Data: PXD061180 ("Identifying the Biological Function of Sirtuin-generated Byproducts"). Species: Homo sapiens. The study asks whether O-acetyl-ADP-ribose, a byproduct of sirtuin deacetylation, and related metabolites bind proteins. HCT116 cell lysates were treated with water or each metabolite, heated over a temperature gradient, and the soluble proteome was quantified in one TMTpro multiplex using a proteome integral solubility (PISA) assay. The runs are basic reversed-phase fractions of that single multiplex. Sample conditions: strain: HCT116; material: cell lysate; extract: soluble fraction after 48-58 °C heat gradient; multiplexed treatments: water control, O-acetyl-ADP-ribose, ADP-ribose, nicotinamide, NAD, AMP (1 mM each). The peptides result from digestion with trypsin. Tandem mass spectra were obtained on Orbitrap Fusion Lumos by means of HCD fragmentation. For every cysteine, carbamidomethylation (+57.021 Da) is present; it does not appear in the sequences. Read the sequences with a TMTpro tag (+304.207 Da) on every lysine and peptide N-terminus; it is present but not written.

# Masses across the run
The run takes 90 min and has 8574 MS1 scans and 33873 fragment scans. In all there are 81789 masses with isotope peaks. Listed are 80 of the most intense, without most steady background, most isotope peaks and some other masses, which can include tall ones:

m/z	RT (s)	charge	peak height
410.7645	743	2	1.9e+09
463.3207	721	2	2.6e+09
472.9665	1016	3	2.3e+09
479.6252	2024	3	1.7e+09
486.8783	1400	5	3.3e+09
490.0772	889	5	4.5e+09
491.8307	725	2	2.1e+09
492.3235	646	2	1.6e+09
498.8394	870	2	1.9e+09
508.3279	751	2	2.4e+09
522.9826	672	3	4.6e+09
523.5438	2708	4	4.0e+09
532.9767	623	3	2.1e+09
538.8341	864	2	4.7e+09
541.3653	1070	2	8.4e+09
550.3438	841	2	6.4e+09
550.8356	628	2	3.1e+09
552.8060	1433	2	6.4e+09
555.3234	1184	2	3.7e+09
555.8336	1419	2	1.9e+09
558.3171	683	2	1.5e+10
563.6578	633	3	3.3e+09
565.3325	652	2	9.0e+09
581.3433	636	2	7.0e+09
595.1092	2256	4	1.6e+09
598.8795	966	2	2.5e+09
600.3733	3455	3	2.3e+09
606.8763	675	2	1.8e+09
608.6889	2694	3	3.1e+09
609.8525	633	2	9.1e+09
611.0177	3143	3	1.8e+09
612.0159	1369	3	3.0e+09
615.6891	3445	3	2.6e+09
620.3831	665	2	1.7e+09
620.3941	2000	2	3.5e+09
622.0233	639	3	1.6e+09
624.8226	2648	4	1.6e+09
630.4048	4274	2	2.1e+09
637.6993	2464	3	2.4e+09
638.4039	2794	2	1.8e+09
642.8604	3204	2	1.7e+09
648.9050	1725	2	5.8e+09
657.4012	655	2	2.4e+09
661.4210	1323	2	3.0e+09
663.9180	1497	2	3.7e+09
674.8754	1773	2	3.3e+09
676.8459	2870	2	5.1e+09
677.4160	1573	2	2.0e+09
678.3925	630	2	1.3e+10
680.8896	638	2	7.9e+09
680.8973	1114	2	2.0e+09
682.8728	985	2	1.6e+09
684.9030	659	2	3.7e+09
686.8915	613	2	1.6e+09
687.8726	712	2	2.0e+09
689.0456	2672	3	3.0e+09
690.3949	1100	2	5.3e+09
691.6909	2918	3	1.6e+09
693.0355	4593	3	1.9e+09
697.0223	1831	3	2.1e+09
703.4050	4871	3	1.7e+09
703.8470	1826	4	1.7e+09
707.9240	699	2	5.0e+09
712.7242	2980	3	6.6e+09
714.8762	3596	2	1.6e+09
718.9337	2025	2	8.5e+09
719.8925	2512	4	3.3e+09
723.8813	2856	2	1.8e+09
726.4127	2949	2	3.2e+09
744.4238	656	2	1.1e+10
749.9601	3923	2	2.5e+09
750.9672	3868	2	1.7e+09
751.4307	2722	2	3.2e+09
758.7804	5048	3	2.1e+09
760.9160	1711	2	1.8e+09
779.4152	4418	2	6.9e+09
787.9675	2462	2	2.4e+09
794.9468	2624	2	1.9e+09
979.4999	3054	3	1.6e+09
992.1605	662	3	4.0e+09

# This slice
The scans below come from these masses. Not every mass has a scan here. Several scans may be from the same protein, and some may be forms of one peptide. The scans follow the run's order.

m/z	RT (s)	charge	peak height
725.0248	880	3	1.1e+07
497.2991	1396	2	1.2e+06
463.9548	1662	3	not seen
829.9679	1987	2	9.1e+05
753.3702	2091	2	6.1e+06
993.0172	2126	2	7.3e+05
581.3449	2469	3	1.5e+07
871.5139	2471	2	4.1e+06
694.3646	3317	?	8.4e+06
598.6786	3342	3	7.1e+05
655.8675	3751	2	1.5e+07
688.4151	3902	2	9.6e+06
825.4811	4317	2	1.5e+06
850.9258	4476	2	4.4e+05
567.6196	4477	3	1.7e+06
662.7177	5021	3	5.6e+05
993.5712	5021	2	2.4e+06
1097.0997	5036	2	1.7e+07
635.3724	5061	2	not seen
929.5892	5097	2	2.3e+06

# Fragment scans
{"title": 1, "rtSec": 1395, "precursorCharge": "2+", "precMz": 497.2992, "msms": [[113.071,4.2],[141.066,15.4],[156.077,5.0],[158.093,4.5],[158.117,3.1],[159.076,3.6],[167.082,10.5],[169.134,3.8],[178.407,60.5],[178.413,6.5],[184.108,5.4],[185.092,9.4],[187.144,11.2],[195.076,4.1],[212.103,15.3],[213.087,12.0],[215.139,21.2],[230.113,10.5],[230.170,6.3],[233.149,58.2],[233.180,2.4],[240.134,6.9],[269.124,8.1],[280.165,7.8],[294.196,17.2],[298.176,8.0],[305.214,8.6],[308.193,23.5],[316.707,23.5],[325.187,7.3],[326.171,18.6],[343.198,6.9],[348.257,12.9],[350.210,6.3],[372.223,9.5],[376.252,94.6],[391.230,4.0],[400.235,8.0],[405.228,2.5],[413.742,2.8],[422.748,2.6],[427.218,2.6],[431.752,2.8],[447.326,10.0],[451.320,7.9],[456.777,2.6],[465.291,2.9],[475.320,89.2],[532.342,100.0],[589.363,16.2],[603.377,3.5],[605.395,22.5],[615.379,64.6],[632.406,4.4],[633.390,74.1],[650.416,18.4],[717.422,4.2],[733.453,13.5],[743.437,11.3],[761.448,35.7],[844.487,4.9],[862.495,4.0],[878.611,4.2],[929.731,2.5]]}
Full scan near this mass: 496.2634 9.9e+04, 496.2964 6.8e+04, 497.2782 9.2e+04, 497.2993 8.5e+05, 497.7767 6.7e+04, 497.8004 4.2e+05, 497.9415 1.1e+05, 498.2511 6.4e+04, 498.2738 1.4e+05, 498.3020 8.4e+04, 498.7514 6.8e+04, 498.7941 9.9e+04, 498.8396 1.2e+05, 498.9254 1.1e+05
Peptide: AVGTQTL, 99%
Protein: Sorting nexin-1 (SNX1, Q13596)
Ions assigned: int. GT-H2O = 141.066 | int. GT = 159.076 | int. TQ-H2O = 212.103 | y2-H2O = 215.139 | int. TQ = 230.113 | y2 = 233.149 | intact tag = 305.214 | y3-H2O = 343.198 | a1 = 348.257 | b1 = 376.252 | a2 = 447.326 | b2 = 475.320 | b3 = 532.342 | a4 = 605.395 | b4-H2O = 615.379 | b4 = 633.390 | a5 = 733.453 | b5-H2O = 743.437 | b5 = 761.448 | b6-H2O = 844.487 | b6 = 862.495

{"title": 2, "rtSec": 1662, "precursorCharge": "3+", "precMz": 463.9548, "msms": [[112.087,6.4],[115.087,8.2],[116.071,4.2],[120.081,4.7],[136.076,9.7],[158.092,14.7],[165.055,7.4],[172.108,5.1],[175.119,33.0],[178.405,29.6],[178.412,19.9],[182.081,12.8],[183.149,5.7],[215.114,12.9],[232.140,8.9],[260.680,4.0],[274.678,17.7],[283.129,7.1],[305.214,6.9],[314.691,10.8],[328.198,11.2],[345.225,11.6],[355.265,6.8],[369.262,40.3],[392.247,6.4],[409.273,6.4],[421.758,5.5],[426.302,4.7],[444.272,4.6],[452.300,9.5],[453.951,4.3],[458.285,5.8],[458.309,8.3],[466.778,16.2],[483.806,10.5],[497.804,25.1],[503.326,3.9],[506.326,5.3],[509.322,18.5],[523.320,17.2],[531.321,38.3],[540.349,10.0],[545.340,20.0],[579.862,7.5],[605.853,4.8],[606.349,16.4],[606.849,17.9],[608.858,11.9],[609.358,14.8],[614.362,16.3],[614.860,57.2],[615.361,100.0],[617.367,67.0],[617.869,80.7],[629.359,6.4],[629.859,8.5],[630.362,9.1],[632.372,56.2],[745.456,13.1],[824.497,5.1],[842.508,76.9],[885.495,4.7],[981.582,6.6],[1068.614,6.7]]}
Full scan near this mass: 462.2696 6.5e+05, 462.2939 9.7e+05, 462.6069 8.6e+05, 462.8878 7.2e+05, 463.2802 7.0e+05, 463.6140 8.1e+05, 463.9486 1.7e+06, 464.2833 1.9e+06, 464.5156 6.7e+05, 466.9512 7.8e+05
Peptide: SRPLSSILGR, 99%
Protein: SHC-transforming protein 1 (SHC1, P29353)
Ions assigned: immonium R-NH3 = 112.087 | y1-NH3 = 158.092 | y1 = 175.119 | y2-NH3 = 215.114 | y2 = 232.140 | b2 2+ = 274.678 | intact tag = 305.214 | b3-NH3 2+ = 314.691 | y3-NH3 = 328.198 | y3 = 345.225 | b1 = 392.247 | y8 2+ = 421.758 | y4 = 458.309 | b6 2+ = 466.778 | b7 2+ = 523.320 | b2-NH3 = 531.321 | y5 = 545.340 | b8 2+ = 579.862 | y6-H2O = 614.362 | y6 = 632.372 | y7 = 745.456 | y8-H2O = 824.497 | y8 = 842.508 | y9-NH3 = 981.582

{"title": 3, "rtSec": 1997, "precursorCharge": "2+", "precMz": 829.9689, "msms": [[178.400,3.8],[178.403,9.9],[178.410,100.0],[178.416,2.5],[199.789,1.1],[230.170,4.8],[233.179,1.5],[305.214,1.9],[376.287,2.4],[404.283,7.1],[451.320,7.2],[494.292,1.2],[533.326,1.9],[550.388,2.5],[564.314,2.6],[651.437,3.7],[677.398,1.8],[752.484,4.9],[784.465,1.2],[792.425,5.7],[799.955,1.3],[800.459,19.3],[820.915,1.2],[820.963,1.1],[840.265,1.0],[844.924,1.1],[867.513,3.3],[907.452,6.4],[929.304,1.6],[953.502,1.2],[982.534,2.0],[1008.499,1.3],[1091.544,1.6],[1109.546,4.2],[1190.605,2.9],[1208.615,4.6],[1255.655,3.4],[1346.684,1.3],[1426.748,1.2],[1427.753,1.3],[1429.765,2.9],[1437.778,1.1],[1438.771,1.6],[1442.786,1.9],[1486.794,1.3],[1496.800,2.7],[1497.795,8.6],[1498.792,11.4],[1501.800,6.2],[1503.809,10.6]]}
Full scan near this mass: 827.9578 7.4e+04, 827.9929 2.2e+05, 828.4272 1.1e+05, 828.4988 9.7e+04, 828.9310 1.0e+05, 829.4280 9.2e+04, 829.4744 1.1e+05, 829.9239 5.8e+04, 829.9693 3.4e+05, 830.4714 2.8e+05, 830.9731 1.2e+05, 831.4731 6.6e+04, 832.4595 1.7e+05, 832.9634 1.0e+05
Peptide: VCLDDTTVK, 99%
Protein: Ras-related protein Rab-5A (RAB5A, P20339) (or a close relative)
Ions assigned: intact tag = 305.214 | a1 = 376.287 | b1 = 404.283 | y1 = 451.320 | y2 = 550.388 | b2 = 564.314 | y3 = 651.437 | b3 = 677.398 | y4 = 752.484 | b4 = 792.425 | p-H2O 2+ = 820.963 | y5 = 867.513 | b5 = 907.452 | y6 = 982.534 | b6 = 1008.499 | b7-H2O = 1091.544 | b7 = 1109.546 | b8-H2O = 1190.605 | b8 = 1208.615 | y8 = 1255.655

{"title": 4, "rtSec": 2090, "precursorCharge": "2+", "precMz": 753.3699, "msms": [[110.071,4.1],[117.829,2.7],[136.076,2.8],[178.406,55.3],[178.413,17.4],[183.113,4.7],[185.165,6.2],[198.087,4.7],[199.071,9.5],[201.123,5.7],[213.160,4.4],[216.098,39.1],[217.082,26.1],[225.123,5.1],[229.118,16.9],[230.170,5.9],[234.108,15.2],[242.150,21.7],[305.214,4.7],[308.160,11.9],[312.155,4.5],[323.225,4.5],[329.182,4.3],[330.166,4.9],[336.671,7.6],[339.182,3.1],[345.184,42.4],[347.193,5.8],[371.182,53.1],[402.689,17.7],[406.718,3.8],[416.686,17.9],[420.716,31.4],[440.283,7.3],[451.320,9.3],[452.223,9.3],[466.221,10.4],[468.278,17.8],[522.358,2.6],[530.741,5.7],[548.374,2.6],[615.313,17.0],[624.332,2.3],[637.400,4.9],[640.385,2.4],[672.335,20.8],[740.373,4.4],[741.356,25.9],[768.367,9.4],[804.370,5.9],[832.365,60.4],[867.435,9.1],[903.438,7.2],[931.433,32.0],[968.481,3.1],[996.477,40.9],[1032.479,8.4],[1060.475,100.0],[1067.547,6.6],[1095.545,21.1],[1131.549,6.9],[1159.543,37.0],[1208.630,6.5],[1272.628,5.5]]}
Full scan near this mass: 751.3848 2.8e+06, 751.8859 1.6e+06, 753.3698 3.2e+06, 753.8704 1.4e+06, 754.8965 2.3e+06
Peptide: YM(+15.99)GCVEVLQS, 99%
Protein: SHC-transforming protein 1 (SHC1, P29353) (or a close relative)
Ions assigned: immonium Y = 136.076 | int. VL-CO = 185.165 | int. VE-CO = 201.123 | int. VL = 213.160 | y2-H2O = 216.098 | y2-NH3 = 217.082 | int. VE = 229.118 | y2 = 234.108 | int. LQ = 242.150 | intact tag = 305.214 | y3-H2O = 329.182 | y3-NH3 = 330.166 | y3 = 347.193 | a1 = 440.283 | b1 = 468.278 | b2 = 615.313 | b3 = 672.335 | b4-CH4SO = 768.367 | a4 = 804.370 | b4 = 832.365 | b5-CH4SO = 867.435 | a5 = 903.438 | b5 = 931.433 | b6-CH4SO = 996.477 | a6 = 1032.479 | b6 = 1060.475 | b7-CH4SO = 1095.545 | a7 = 1131.549 | b7 = 1159.543 | b8-CH4SO = 1208.630 | b8 = 1272.628

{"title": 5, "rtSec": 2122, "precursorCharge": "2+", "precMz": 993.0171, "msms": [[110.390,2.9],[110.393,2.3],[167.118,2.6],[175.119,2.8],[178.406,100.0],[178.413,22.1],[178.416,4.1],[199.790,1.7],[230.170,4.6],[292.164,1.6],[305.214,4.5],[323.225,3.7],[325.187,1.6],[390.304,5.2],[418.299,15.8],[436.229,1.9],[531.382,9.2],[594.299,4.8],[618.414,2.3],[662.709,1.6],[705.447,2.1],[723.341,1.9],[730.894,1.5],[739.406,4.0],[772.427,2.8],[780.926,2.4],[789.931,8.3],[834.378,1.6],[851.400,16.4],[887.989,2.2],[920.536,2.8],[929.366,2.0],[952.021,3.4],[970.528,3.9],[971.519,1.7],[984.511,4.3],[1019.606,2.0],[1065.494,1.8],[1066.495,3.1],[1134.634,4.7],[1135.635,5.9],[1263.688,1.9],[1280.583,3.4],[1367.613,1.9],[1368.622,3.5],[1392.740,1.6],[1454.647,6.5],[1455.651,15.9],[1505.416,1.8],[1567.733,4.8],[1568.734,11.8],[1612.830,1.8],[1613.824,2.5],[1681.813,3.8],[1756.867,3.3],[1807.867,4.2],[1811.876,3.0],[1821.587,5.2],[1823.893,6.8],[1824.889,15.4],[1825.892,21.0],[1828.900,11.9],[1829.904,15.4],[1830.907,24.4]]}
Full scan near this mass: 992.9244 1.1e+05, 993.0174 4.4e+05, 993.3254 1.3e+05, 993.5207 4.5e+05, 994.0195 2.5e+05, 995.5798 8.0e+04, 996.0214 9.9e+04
Peptide: LISSSQVDQETGFNR, 99%
Protein: E3 ubiquitin-protein ligase Praja-2 (PJA2, O43164)
Ions assigned: y1 = 175.119 | intact tag = 305.214 | a1 = 390.304 | b1 = 418.299 | y3 = 436.229 | b2 = 531.382 | y5 = 594.299 | b3 = 618.414 | b4 = 705.447 | y6 = 723.341 | y7-NH3 = 834.378 | y7 = 851.400 | b6 = 920.536 | p-NH3 2+ = 984.511 | b7 = 1019.606 | y9 = 1065.494 | b8 = 1134.634 | b8 iso1 = 1135.635 | y11 = 1280.583 | y12 = 1367.613 | y13 = 1454.647 | y14 = 1567.733

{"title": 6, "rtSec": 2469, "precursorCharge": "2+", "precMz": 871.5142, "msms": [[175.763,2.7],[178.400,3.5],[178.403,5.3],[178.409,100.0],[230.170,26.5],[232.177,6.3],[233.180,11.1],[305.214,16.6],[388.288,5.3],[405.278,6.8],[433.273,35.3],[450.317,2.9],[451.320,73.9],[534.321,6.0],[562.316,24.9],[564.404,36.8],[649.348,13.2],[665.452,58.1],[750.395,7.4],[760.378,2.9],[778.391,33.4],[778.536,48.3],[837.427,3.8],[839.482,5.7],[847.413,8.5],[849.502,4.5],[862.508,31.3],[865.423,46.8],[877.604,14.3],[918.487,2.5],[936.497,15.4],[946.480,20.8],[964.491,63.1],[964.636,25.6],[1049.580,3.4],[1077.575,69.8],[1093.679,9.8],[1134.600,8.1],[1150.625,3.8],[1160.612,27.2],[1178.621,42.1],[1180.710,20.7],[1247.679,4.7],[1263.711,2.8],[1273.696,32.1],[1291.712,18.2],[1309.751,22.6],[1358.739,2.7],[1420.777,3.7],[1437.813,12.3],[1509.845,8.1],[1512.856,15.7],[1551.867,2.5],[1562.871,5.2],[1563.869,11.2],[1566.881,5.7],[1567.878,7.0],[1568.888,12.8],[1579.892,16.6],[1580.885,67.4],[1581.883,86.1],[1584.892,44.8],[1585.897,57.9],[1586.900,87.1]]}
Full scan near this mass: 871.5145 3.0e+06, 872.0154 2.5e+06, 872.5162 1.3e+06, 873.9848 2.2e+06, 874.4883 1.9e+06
Peptide: QESESVLTLK, 99%
Protein: Serine/threonine-protein phosphatase 2B catalytic subunit gamma isoform (PPP3CC, P48454)
Ions assigned: intact tag = 305.214 | a1 = 405.278 | b1 = 433.273 | y1 = 451.320 | a2 = 534.321 | b2 = 562.316 | y2 = 564.404 | b3 = 649.348 | y3 = 665.452 | a4 = 750.395 | b4-H2O = 760.378 | b4 = 778.391 | y4 = 778.536 | a5 = 837.427 | b5-H2O = 847.413 | p-H2O 2+ = 862.508 | b5 = 865.423 | y5 = 877.604 | a6 = 936.497 | b6-H2O = 946.480 | b6 = 964.491 | y6 = 964.636 | a7 = 1049.580 | b7 = 1077.575 | y7 = 1093.679 | a8 = 1150.625 | b8-H2O = 1160.612 | b8 = 1178.621 | y8 = 1180.710 | a9 = 1263.711 | b9-H2O = 1273.696 | b9 = 1291.712 | y9 = 1309.751

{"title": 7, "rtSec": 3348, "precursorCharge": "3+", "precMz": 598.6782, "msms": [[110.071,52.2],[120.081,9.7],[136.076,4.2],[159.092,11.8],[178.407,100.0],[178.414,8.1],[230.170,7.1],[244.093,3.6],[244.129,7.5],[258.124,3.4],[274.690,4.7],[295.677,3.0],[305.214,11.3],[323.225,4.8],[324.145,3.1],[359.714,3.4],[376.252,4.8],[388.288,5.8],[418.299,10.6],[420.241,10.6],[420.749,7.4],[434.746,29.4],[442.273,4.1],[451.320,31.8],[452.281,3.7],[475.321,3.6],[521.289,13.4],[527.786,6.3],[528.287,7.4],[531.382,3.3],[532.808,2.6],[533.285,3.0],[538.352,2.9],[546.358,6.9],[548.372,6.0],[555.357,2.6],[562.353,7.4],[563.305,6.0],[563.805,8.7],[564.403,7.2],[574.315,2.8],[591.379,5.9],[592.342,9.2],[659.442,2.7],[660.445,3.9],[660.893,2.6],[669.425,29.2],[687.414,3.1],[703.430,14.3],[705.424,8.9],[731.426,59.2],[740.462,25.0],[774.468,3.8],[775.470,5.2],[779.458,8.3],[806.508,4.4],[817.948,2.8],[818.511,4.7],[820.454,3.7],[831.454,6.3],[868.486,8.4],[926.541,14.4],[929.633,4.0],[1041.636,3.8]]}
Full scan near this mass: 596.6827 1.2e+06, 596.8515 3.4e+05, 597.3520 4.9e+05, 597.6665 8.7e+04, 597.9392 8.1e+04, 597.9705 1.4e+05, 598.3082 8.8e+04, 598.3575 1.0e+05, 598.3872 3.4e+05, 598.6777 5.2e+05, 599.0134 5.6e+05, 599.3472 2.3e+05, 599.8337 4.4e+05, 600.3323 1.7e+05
Peptide: DTPLHWAAFK, 99%
Protein: Ankyrin repeat and SOCS box protein 8 (ASB8, Q9H765)
Ions assigned: immonium H = 110.071 | immonium F = 120.081 | immonium W = 159.092 | int. WA = 258.124 | intact tag = 305.214 | int. HW = 324.145 | b1 = 420.241 | b5 2+ = 434.746 | y1 = 451.320 | b2 = 521.289 | b6 2+ = 527.786 | b6 2+ iso1 = 528.287 | b7 2+ = 563.305 | y3 = 669.425 | a4 = 703.430 | b4 = 731.426 | y4 = 740.462 | b5 = 868.486 | y5 = 926.541

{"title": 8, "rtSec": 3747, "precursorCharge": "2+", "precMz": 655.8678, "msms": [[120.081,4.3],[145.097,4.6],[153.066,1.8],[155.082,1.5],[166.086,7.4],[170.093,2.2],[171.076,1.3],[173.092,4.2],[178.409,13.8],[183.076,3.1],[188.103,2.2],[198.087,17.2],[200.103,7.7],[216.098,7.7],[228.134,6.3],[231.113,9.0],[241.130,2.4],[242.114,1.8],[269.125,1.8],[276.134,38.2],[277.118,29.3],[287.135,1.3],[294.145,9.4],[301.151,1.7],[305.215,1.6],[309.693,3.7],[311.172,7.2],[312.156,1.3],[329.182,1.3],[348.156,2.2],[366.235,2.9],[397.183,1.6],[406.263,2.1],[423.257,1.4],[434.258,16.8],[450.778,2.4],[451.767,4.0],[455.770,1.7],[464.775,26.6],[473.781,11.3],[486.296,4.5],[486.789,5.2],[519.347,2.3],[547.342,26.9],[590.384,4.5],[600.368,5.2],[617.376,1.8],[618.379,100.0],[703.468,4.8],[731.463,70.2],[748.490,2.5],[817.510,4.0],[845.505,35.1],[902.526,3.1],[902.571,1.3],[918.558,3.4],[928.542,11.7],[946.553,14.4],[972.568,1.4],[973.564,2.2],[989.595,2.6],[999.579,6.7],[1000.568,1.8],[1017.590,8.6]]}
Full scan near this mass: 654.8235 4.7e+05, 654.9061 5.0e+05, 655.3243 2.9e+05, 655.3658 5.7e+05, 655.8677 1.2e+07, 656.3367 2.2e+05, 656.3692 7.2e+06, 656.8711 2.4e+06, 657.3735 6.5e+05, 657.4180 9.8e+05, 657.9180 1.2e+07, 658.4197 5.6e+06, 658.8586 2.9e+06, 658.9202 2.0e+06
Peptide: ELALNTAQF, 99%
Protein: Sorting nexin-1 (SNX1, Q13596)
Ions assigned: immonium F = 120.081 | int. TA-CO = 145.097 | int. TA-H2O = 155.082 | y1 = 166.086 | int. TA = 173.092 | int. NT-CO = 188.103 | int. NT-H2O = 198.087 | int. AQ = 200.103 | int. NT = 216.098 | int. LN = 228.134 | int. NTA-H2O = 269.125 | y2-H2O = 276.134 | y2-NH3 = 277.118 | int. NTA = 287.135 | y2 = 294.145 | int. TAQ = 301.151 | intact tag = 305.215 | int. LNT-H2O = 311.172 | int. LNT = 329.182 | y3-NH3 = 348.156 | a1 = 406.263 | b1 = 434.258 | a2 = 519.347 | b2 = 547.342 | a3 = 590.384 | b3-H2O = 600.368 | b3 = 618.379 | a4 = 703.468 | b4 = 731.463 | a5 = 817.510 | b5 = 845.505 | a6 = 918.558 | b6-H2O = 928.542 | b6 = 946.553 | a7 = 989.595 | b7-H2O = 999.579 | b7-NH3 = 1000.568 | b7 = 1017.590

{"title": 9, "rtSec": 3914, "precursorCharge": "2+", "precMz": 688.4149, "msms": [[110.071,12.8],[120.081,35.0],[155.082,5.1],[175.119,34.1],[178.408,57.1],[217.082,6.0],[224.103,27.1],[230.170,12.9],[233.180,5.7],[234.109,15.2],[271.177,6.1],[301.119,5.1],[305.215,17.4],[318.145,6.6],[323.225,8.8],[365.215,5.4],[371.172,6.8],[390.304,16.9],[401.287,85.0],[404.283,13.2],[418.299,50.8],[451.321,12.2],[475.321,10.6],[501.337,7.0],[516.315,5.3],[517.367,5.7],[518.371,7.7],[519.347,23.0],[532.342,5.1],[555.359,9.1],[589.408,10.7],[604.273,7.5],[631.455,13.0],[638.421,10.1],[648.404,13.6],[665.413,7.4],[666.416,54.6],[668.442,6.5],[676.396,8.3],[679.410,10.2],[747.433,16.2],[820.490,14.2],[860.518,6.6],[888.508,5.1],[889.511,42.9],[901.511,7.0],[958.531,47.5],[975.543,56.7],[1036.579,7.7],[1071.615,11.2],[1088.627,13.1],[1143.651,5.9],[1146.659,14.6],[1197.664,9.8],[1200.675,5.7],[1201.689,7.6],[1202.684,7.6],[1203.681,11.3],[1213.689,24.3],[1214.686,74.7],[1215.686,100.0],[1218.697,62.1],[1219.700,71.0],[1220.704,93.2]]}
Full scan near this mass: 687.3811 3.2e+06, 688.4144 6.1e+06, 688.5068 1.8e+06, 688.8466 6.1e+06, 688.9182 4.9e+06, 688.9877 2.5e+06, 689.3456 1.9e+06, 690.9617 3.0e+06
Peptide: LGGGSALDLLR, 99%
Protein: Serine/threonine-protein kinase 26 (STK26, Q9P289)
Ions assigned: y1 = 175.119 | y2-NH3 = 271.177 | intact tag = 305.215 | a1 = 390.304 | y3 = 401.287 | b1 = 418.299 | b2 = 475.321 | y4 = 516.315 | b3 = 532.342 | a5 = 648.404 | b5 = 676.396 | p-H2O 2+ = 679.410 | b6 = 747.433 | b7 = 860.518 | y9 = 901.511 | y10 = 958.531 | b8 = 975.543 | b9 = 1088.627

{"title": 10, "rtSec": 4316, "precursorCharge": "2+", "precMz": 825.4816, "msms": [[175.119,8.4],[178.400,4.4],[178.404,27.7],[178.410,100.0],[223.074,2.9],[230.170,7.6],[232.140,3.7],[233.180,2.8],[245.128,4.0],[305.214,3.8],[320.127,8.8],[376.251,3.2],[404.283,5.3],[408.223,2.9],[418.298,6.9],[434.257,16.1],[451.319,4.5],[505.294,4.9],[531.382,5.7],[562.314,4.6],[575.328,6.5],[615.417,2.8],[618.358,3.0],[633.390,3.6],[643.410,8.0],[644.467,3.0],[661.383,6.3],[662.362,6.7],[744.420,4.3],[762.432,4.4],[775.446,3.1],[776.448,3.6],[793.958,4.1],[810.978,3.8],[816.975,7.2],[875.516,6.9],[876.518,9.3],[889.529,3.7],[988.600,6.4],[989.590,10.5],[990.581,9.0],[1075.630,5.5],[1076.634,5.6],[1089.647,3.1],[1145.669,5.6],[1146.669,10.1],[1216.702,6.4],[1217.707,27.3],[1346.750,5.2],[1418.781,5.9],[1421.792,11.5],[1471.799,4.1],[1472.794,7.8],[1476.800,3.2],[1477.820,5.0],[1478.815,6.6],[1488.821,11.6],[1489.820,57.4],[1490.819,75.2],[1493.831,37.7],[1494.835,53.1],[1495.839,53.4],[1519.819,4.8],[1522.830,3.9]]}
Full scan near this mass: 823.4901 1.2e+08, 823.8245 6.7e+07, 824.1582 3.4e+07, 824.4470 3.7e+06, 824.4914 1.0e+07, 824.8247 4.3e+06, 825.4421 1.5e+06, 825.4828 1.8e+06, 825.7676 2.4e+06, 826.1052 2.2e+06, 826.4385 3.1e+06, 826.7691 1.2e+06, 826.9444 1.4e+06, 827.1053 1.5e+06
Peptide: EAGVTLISPFVGR, 99%
Protein: Transaldolase (TALDO1, P37837)
Ions assigned: y1 = 175.119 | y2 = 232.140 | intact tag = 305.214 | b1 = 434.257 | b2 = 505.294 | b3 = 562.314 | y5 = 575.328 | a4 = 633.390 | b4 = 661.383 | y6 = 662.362 | b5-H2O = 744.420 | b5 = 762.432 | y7 = 775.446 | p-NH3 2+ = 816.975 | b6 = 875.516 | b7 = 988.600 | b8 = 1075.630 | b8 iso1 = 1076.634 | y11 = 1145.669 | y12 = 1216.702

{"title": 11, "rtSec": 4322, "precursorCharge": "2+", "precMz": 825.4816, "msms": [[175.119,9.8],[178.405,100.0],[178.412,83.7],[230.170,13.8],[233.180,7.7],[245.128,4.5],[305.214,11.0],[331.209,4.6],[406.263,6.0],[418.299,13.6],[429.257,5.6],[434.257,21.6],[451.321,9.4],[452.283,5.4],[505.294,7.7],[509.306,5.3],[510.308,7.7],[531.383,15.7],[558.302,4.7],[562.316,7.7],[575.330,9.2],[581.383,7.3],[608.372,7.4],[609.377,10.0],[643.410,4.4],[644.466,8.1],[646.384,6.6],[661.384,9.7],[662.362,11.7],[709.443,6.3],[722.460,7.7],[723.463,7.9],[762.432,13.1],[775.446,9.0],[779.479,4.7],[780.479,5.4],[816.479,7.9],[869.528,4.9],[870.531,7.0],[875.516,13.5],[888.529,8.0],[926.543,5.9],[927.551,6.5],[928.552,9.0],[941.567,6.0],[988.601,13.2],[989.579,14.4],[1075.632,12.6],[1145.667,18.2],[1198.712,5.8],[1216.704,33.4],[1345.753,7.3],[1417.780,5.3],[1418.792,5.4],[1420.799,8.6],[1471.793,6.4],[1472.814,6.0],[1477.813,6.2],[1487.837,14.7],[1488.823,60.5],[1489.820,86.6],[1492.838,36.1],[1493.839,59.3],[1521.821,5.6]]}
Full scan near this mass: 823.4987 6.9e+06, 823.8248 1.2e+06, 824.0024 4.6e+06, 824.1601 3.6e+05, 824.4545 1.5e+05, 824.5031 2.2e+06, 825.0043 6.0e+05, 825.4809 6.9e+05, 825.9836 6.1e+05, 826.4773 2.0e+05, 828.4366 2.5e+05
Same precursor as scan 10 and at about the same time. The peaks in common include scan 10's b7, b8, y1, y5, y6, y7, y11 and y12.
Peptide: EAGVTLISPFVGR, 99%
Protein: Transaldolase (TALDO1, P37837)
Ions assigned: y1 = 175.119 | intact tag = 305.214 | y3 = 331.209 | a1 = 406.263 | b1 = 434.257 | b2 = 505.294 | y5-NH3 = 558.302 | b3 = 562.316 | y5 = 575.330 | b4 = 661.384 | y6 = 662.362 | b5 = 762.432 | y7 = 775.446 | p-H2O 2+ = 816.479 | b6 = 875.516 | y8 = 888.529 | b7 = 988.601 | y9 = 989.579 | b8 = 1075.632 | y11 = 1145.667 | y12 = 1216.704

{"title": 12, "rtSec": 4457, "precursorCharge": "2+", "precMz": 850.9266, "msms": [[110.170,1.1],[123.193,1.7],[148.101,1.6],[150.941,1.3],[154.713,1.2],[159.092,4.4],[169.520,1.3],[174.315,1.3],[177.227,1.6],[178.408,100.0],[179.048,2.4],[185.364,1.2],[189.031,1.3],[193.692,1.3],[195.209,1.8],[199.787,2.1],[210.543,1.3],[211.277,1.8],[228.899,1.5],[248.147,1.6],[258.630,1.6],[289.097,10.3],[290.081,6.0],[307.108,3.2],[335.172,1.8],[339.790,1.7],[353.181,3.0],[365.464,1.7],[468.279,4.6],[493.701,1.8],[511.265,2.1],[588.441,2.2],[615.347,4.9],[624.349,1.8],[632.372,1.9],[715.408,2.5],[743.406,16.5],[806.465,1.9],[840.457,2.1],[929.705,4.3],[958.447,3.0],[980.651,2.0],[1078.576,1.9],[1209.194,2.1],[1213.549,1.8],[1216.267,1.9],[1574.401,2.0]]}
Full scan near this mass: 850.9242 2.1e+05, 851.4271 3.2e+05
Peptide: YFQPPGTWIQC, 99%
Protein: 60S ribosomal export protein NMD3 (NMD3, Q96D46)
Ions assigned: immonium W = 159.092 | y1 = 179.048 | y2-H2O = 289.097 | y2-NH3 = 290.081 | y2 = 307.108 | int. PPGT = 353.181 | b1 = 468.279 | b2 = 615.347 | a3 = 715.408 | b3 = 743.406 | b4 = 840.457 | y8 = 958.447

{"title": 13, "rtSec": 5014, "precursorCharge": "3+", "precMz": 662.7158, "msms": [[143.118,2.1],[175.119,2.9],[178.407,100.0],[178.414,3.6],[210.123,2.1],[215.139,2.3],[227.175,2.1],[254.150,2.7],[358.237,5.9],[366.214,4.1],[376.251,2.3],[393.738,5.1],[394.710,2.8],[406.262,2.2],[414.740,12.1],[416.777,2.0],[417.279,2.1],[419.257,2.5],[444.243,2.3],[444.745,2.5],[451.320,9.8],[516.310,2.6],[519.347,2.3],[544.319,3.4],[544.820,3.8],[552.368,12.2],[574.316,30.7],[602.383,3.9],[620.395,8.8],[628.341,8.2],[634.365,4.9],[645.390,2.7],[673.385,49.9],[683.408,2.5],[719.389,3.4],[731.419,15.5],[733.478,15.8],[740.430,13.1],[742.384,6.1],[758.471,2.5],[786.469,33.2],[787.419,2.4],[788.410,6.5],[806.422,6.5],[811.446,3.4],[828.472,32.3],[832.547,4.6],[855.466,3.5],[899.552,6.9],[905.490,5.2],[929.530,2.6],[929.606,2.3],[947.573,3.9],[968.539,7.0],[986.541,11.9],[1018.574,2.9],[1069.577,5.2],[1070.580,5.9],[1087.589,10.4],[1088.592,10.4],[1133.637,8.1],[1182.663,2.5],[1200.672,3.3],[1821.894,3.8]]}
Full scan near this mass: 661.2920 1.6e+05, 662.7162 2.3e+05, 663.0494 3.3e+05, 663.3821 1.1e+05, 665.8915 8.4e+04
Peptide: PGDVILTGTPPGVGVFR, 99%
Protein: Oxaloacetate tautomerase FAHD2B, mitochondrial (FAHD2B, Q6P2I3) (or a close relative)
Ions assigned: y1 = 175.119 | int. LT = 215.139 | int. IL = 227.175 | int. PGV = 254.150 | y7 2+ = 366.214 | y8 2+ = 414.740 | b3 = 574.316 | y6 = 634.365 | a4 = 645.390 | b4 = 673.385 | y7 = 731.419 | a5 = 758.471 | b5 = 786.469 | y8-NH3 = 811.446 | y8 = 828.472 | b6 = 899.552 | y10-H2O = 968.539 | y10 = 986.541 | y11-H2O = 1069.577 | y11-H2O iso1 = 1070.580 | y11 = 1087.589 | y11 iso1 = 1088.592 | y12-H2O = 1182.663 | y12 = 1200.672

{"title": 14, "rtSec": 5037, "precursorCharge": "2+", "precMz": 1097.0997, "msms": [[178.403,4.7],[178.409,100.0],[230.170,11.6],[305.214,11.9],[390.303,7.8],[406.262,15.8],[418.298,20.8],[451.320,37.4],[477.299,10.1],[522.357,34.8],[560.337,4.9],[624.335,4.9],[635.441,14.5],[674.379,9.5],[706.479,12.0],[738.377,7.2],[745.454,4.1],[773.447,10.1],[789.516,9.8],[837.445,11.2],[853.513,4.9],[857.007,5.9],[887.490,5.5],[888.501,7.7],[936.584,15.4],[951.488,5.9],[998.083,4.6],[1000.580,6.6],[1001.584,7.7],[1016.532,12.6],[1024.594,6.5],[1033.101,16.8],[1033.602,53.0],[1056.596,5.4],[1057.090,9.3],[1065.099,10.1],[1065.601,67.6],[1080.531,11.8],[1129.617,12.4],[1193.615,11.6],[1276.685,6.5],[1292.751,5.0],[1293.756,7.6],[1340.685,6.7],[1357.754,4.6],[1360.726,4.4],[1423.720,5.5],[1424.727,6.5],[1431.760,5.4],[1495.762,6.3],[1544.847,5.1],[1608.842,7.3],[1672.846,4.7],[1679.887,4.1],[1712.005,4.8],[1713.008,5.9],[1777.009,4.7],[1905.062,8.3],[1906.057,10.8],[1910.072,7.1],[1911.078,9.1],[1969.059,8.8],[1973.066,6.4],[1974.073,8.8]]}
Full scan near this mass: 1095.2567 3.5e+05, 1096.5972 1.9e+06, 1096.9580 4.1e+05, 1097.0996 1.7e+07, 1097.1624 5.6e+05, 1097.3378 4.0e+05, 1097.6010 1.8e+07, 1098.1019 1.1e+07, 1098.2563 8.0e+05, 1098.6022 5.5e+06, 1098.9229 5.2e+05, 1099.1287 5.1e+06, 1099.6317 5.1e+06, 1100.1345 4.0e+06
Peptide: TSMNVNEIFM(+15.99)AIAK, 99%
Protein: Ras-related protein Rab-5A (RAB5A, P20339)
Ions assigned: intact tag = 305.214 | b1 = 406.262 | y1 = 451.320 | y2 = 522.357 | b3 = 624.335 | y3 = 635.441 | y4 = 706.479 | b4 = 738.377 | y5-CH4SO = 789.516 | b5 = 837.445 | y5 = 853.513 | y6-CH4SO = 936.584 | b6 = 951.488 | y6 = 1000.580 | y6 iso1 = 1001.584 | p-CH4SO 2+ = 1065.099 | b7 = 1080.531 | b8 = 1193.615 | y9-CH4SO = 1292.751 | y9-CH4SO iso1 = 1293.756 | b9 = 1340.685 | b10-CH4SO = 1423.720 | b10-CH4SO iso1 = 1424.727

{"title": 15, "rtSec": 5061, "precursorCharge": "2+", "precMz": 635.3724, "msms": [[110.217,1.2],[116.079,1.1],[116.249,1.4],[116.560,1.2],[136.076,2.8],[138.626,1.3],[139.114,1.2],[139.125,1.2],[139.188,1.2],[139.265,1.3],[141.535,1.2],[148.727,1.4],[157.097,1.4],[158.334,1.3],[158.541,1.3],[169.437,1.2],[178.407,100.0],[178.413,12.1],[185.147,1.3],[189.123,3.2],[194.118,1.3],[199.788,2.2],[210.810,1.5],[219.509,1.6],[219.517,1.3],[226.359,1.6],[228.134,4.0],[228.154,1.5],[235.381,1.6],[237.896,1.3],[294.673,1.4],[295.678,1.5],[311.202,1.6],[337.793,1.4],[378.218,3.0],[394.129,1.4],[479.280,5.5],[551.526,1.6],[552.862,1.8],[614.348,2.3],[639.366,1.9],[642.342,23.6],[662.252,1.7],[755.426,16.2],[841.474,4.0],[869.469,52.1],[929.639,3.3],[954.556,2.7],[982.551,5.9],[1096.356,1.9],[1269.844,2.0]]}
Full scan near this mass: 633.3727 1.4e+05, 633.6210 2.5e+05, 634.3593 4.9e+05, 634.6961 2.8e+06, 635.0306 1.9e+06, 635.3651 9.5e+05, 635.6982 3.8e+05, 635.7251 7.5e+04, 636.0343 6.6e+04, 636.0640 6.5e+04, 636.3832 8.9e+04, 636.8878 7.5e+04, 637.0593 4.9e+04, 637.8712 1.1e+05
Peptide: SSYLNIVGL, 99%
Protein: ATP-dependent 6-phosphofructokinase, muscle type (PFKM, P08237)
Ions assigned: immonium Y = 136.076 | y2 = 189.123 | b2 = 479.280 | a3 = 614.348 | b3 = 642.342 | b4 = 755.426 | a5 = 841.474 | b5 = 869.469 | a6 = 954.556 | b6 = 982.551

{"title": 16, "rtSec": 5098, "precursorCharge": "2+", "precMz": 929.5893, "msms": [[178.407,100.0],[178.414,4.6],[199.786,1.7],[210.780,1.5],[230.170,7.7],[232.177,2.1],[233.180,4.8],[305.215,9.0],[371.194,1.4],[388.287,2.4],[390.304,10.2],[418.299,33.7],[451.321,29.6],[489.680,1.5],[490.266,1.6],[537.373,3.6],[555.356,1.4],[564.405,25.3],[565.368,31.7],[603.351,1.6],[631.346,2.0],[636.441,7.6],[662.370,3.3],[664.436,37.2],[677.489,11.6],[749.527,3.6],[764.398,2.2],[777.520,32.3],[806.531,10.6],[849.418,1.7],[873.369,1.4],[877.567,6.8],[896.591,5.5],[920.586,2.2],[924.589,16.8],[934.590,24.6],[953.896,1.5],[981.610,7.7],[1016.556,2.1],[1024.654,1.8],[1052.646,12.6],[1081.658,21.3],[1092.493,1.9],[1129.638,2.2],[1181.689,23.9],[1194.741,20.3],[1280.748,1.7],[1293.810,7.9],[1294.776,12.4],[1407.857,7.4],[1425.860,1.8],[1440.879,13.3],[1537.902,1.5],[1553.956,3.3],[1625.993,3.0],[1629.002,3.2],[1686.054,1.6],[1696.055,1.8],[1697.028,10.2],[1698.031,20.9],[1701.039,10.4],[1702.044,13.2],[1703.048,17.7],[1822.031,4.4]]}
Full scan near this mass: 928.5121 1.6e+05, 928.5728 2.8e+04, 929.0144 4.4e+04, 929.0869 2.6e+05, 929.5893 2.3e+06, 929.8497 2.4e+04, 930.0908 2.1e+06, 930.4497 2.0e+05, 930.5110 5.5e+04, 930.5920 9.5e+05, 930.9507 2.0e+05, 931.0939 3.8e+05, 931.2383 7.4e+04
Peptide: LFVLFGAEILK, 99%
Protein: Transaldolase (TALDO1, P37837)
Ions assigned: intact tag = 305.215 | int. GAEI = 371.194 | a1 = 390.304 | b1 = 418.299 | y1 = 451.321 | a2 = 537.373 | y2 = 564.405 | b2 = 565.368 | a3 = 636.441 | b3 = 664.436 | y3 = 677.489 | a4 = 749.527 | b4 = 777.520 | y4 = 806.531 | y5 = 877.567 | a5 = 896.591 | p-H2O 2+ = 920.586 | b5 = 924.589 | y6 = 934.590 | b6 = 981.610 | a7 = 1024.654 | b7 = 1052.646 | y7 = 1081.658 | b8 = 1181.689 | y8 = 1194.741 | y9 = 1293.810 | b9 = 1294.776 | b10 = 1407.857 | y10 = 1440.879

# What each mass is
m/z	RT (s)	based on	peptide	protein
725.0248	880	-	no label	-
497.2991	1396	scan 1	AVGTQTL	SNX1
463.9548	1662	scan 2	SRPLSSILGR	SHC1
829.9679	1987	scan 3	VCLDDTTVK	RAB5A (or a close relative)
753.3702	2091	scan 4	YM(+15.99)GCVEVLQS	SHC1 (or a close relative)
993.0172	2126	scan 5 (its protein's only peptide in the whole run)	LISSSQVDQETGFNR	PJA2 (rests on one peptide)
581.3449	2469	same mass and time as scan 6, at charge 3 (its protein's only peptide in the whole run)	QESESVLTLK	PPP3CC (rests on one peptide)
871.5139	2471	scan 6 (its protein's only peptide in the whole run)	QESESVLTLK	PPP3CC (rests on one peptide)
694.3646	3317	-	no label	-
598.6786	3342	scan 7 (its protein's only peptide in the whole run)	DTPLHWAAFK	ASB8 (rests on one peptide)
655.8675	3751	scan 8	ELALNTAQF	SNX1
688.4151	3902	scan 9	LGGGSALDLLR	STK26
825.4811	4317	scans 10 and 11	EAGVTLISPFVGR	TALDO1
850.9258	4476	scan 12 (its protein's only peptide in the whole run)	YFQPPGTWIQC	NMD3 (rests on one peptide)
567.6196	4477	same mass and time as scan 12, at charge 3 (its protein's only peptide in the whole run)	YFQPPGTWIQC	NMD3 (rests on one peptide)
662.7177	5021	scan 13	PGDVILTGTPPGVGVFR	FAHD2B (or a close relative)
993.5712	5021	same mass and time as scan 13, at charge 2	PGDVILTGTPPGVGVFR	FAHD2B (or a close relative)
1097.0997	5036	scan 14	TSMNVNEIFM(+15.99)AIAK	RAB5A
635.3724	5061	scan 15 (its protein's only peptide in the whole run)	SSYLNIVGL	PFKM (rests on one peptide)
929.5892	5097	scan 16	LFVLFGAEILK	TALDO1

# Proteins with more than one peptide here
- Scans 1 and 8: 2 peptides of Sorting nexin-1 (SNX1, Q13596). These scans cover residues 273-279 and 339-347 of its 522 residues.
- Scans 2 and 4: 2 peptides of SHC-transforming protein 1 (SHC1, P29353). These scans cover residues 166-175 and 213-222 of its 583 residues. 1 of the peptides could also come from a close relative.
- Scans 3 and 14: 2 peptides of Ras-related protein Rab-5A (RAB5A, P20339). These scans cover residues 62-70 and 166-179 of its 215 residues. 1 of the peptides could also come from a close relative.
- Scans 10, 11 and 16: 2 peptides of Transaldolase (TALDO1, P37837). These scans cover residues 87-97 and 180-192 of its 337 residues.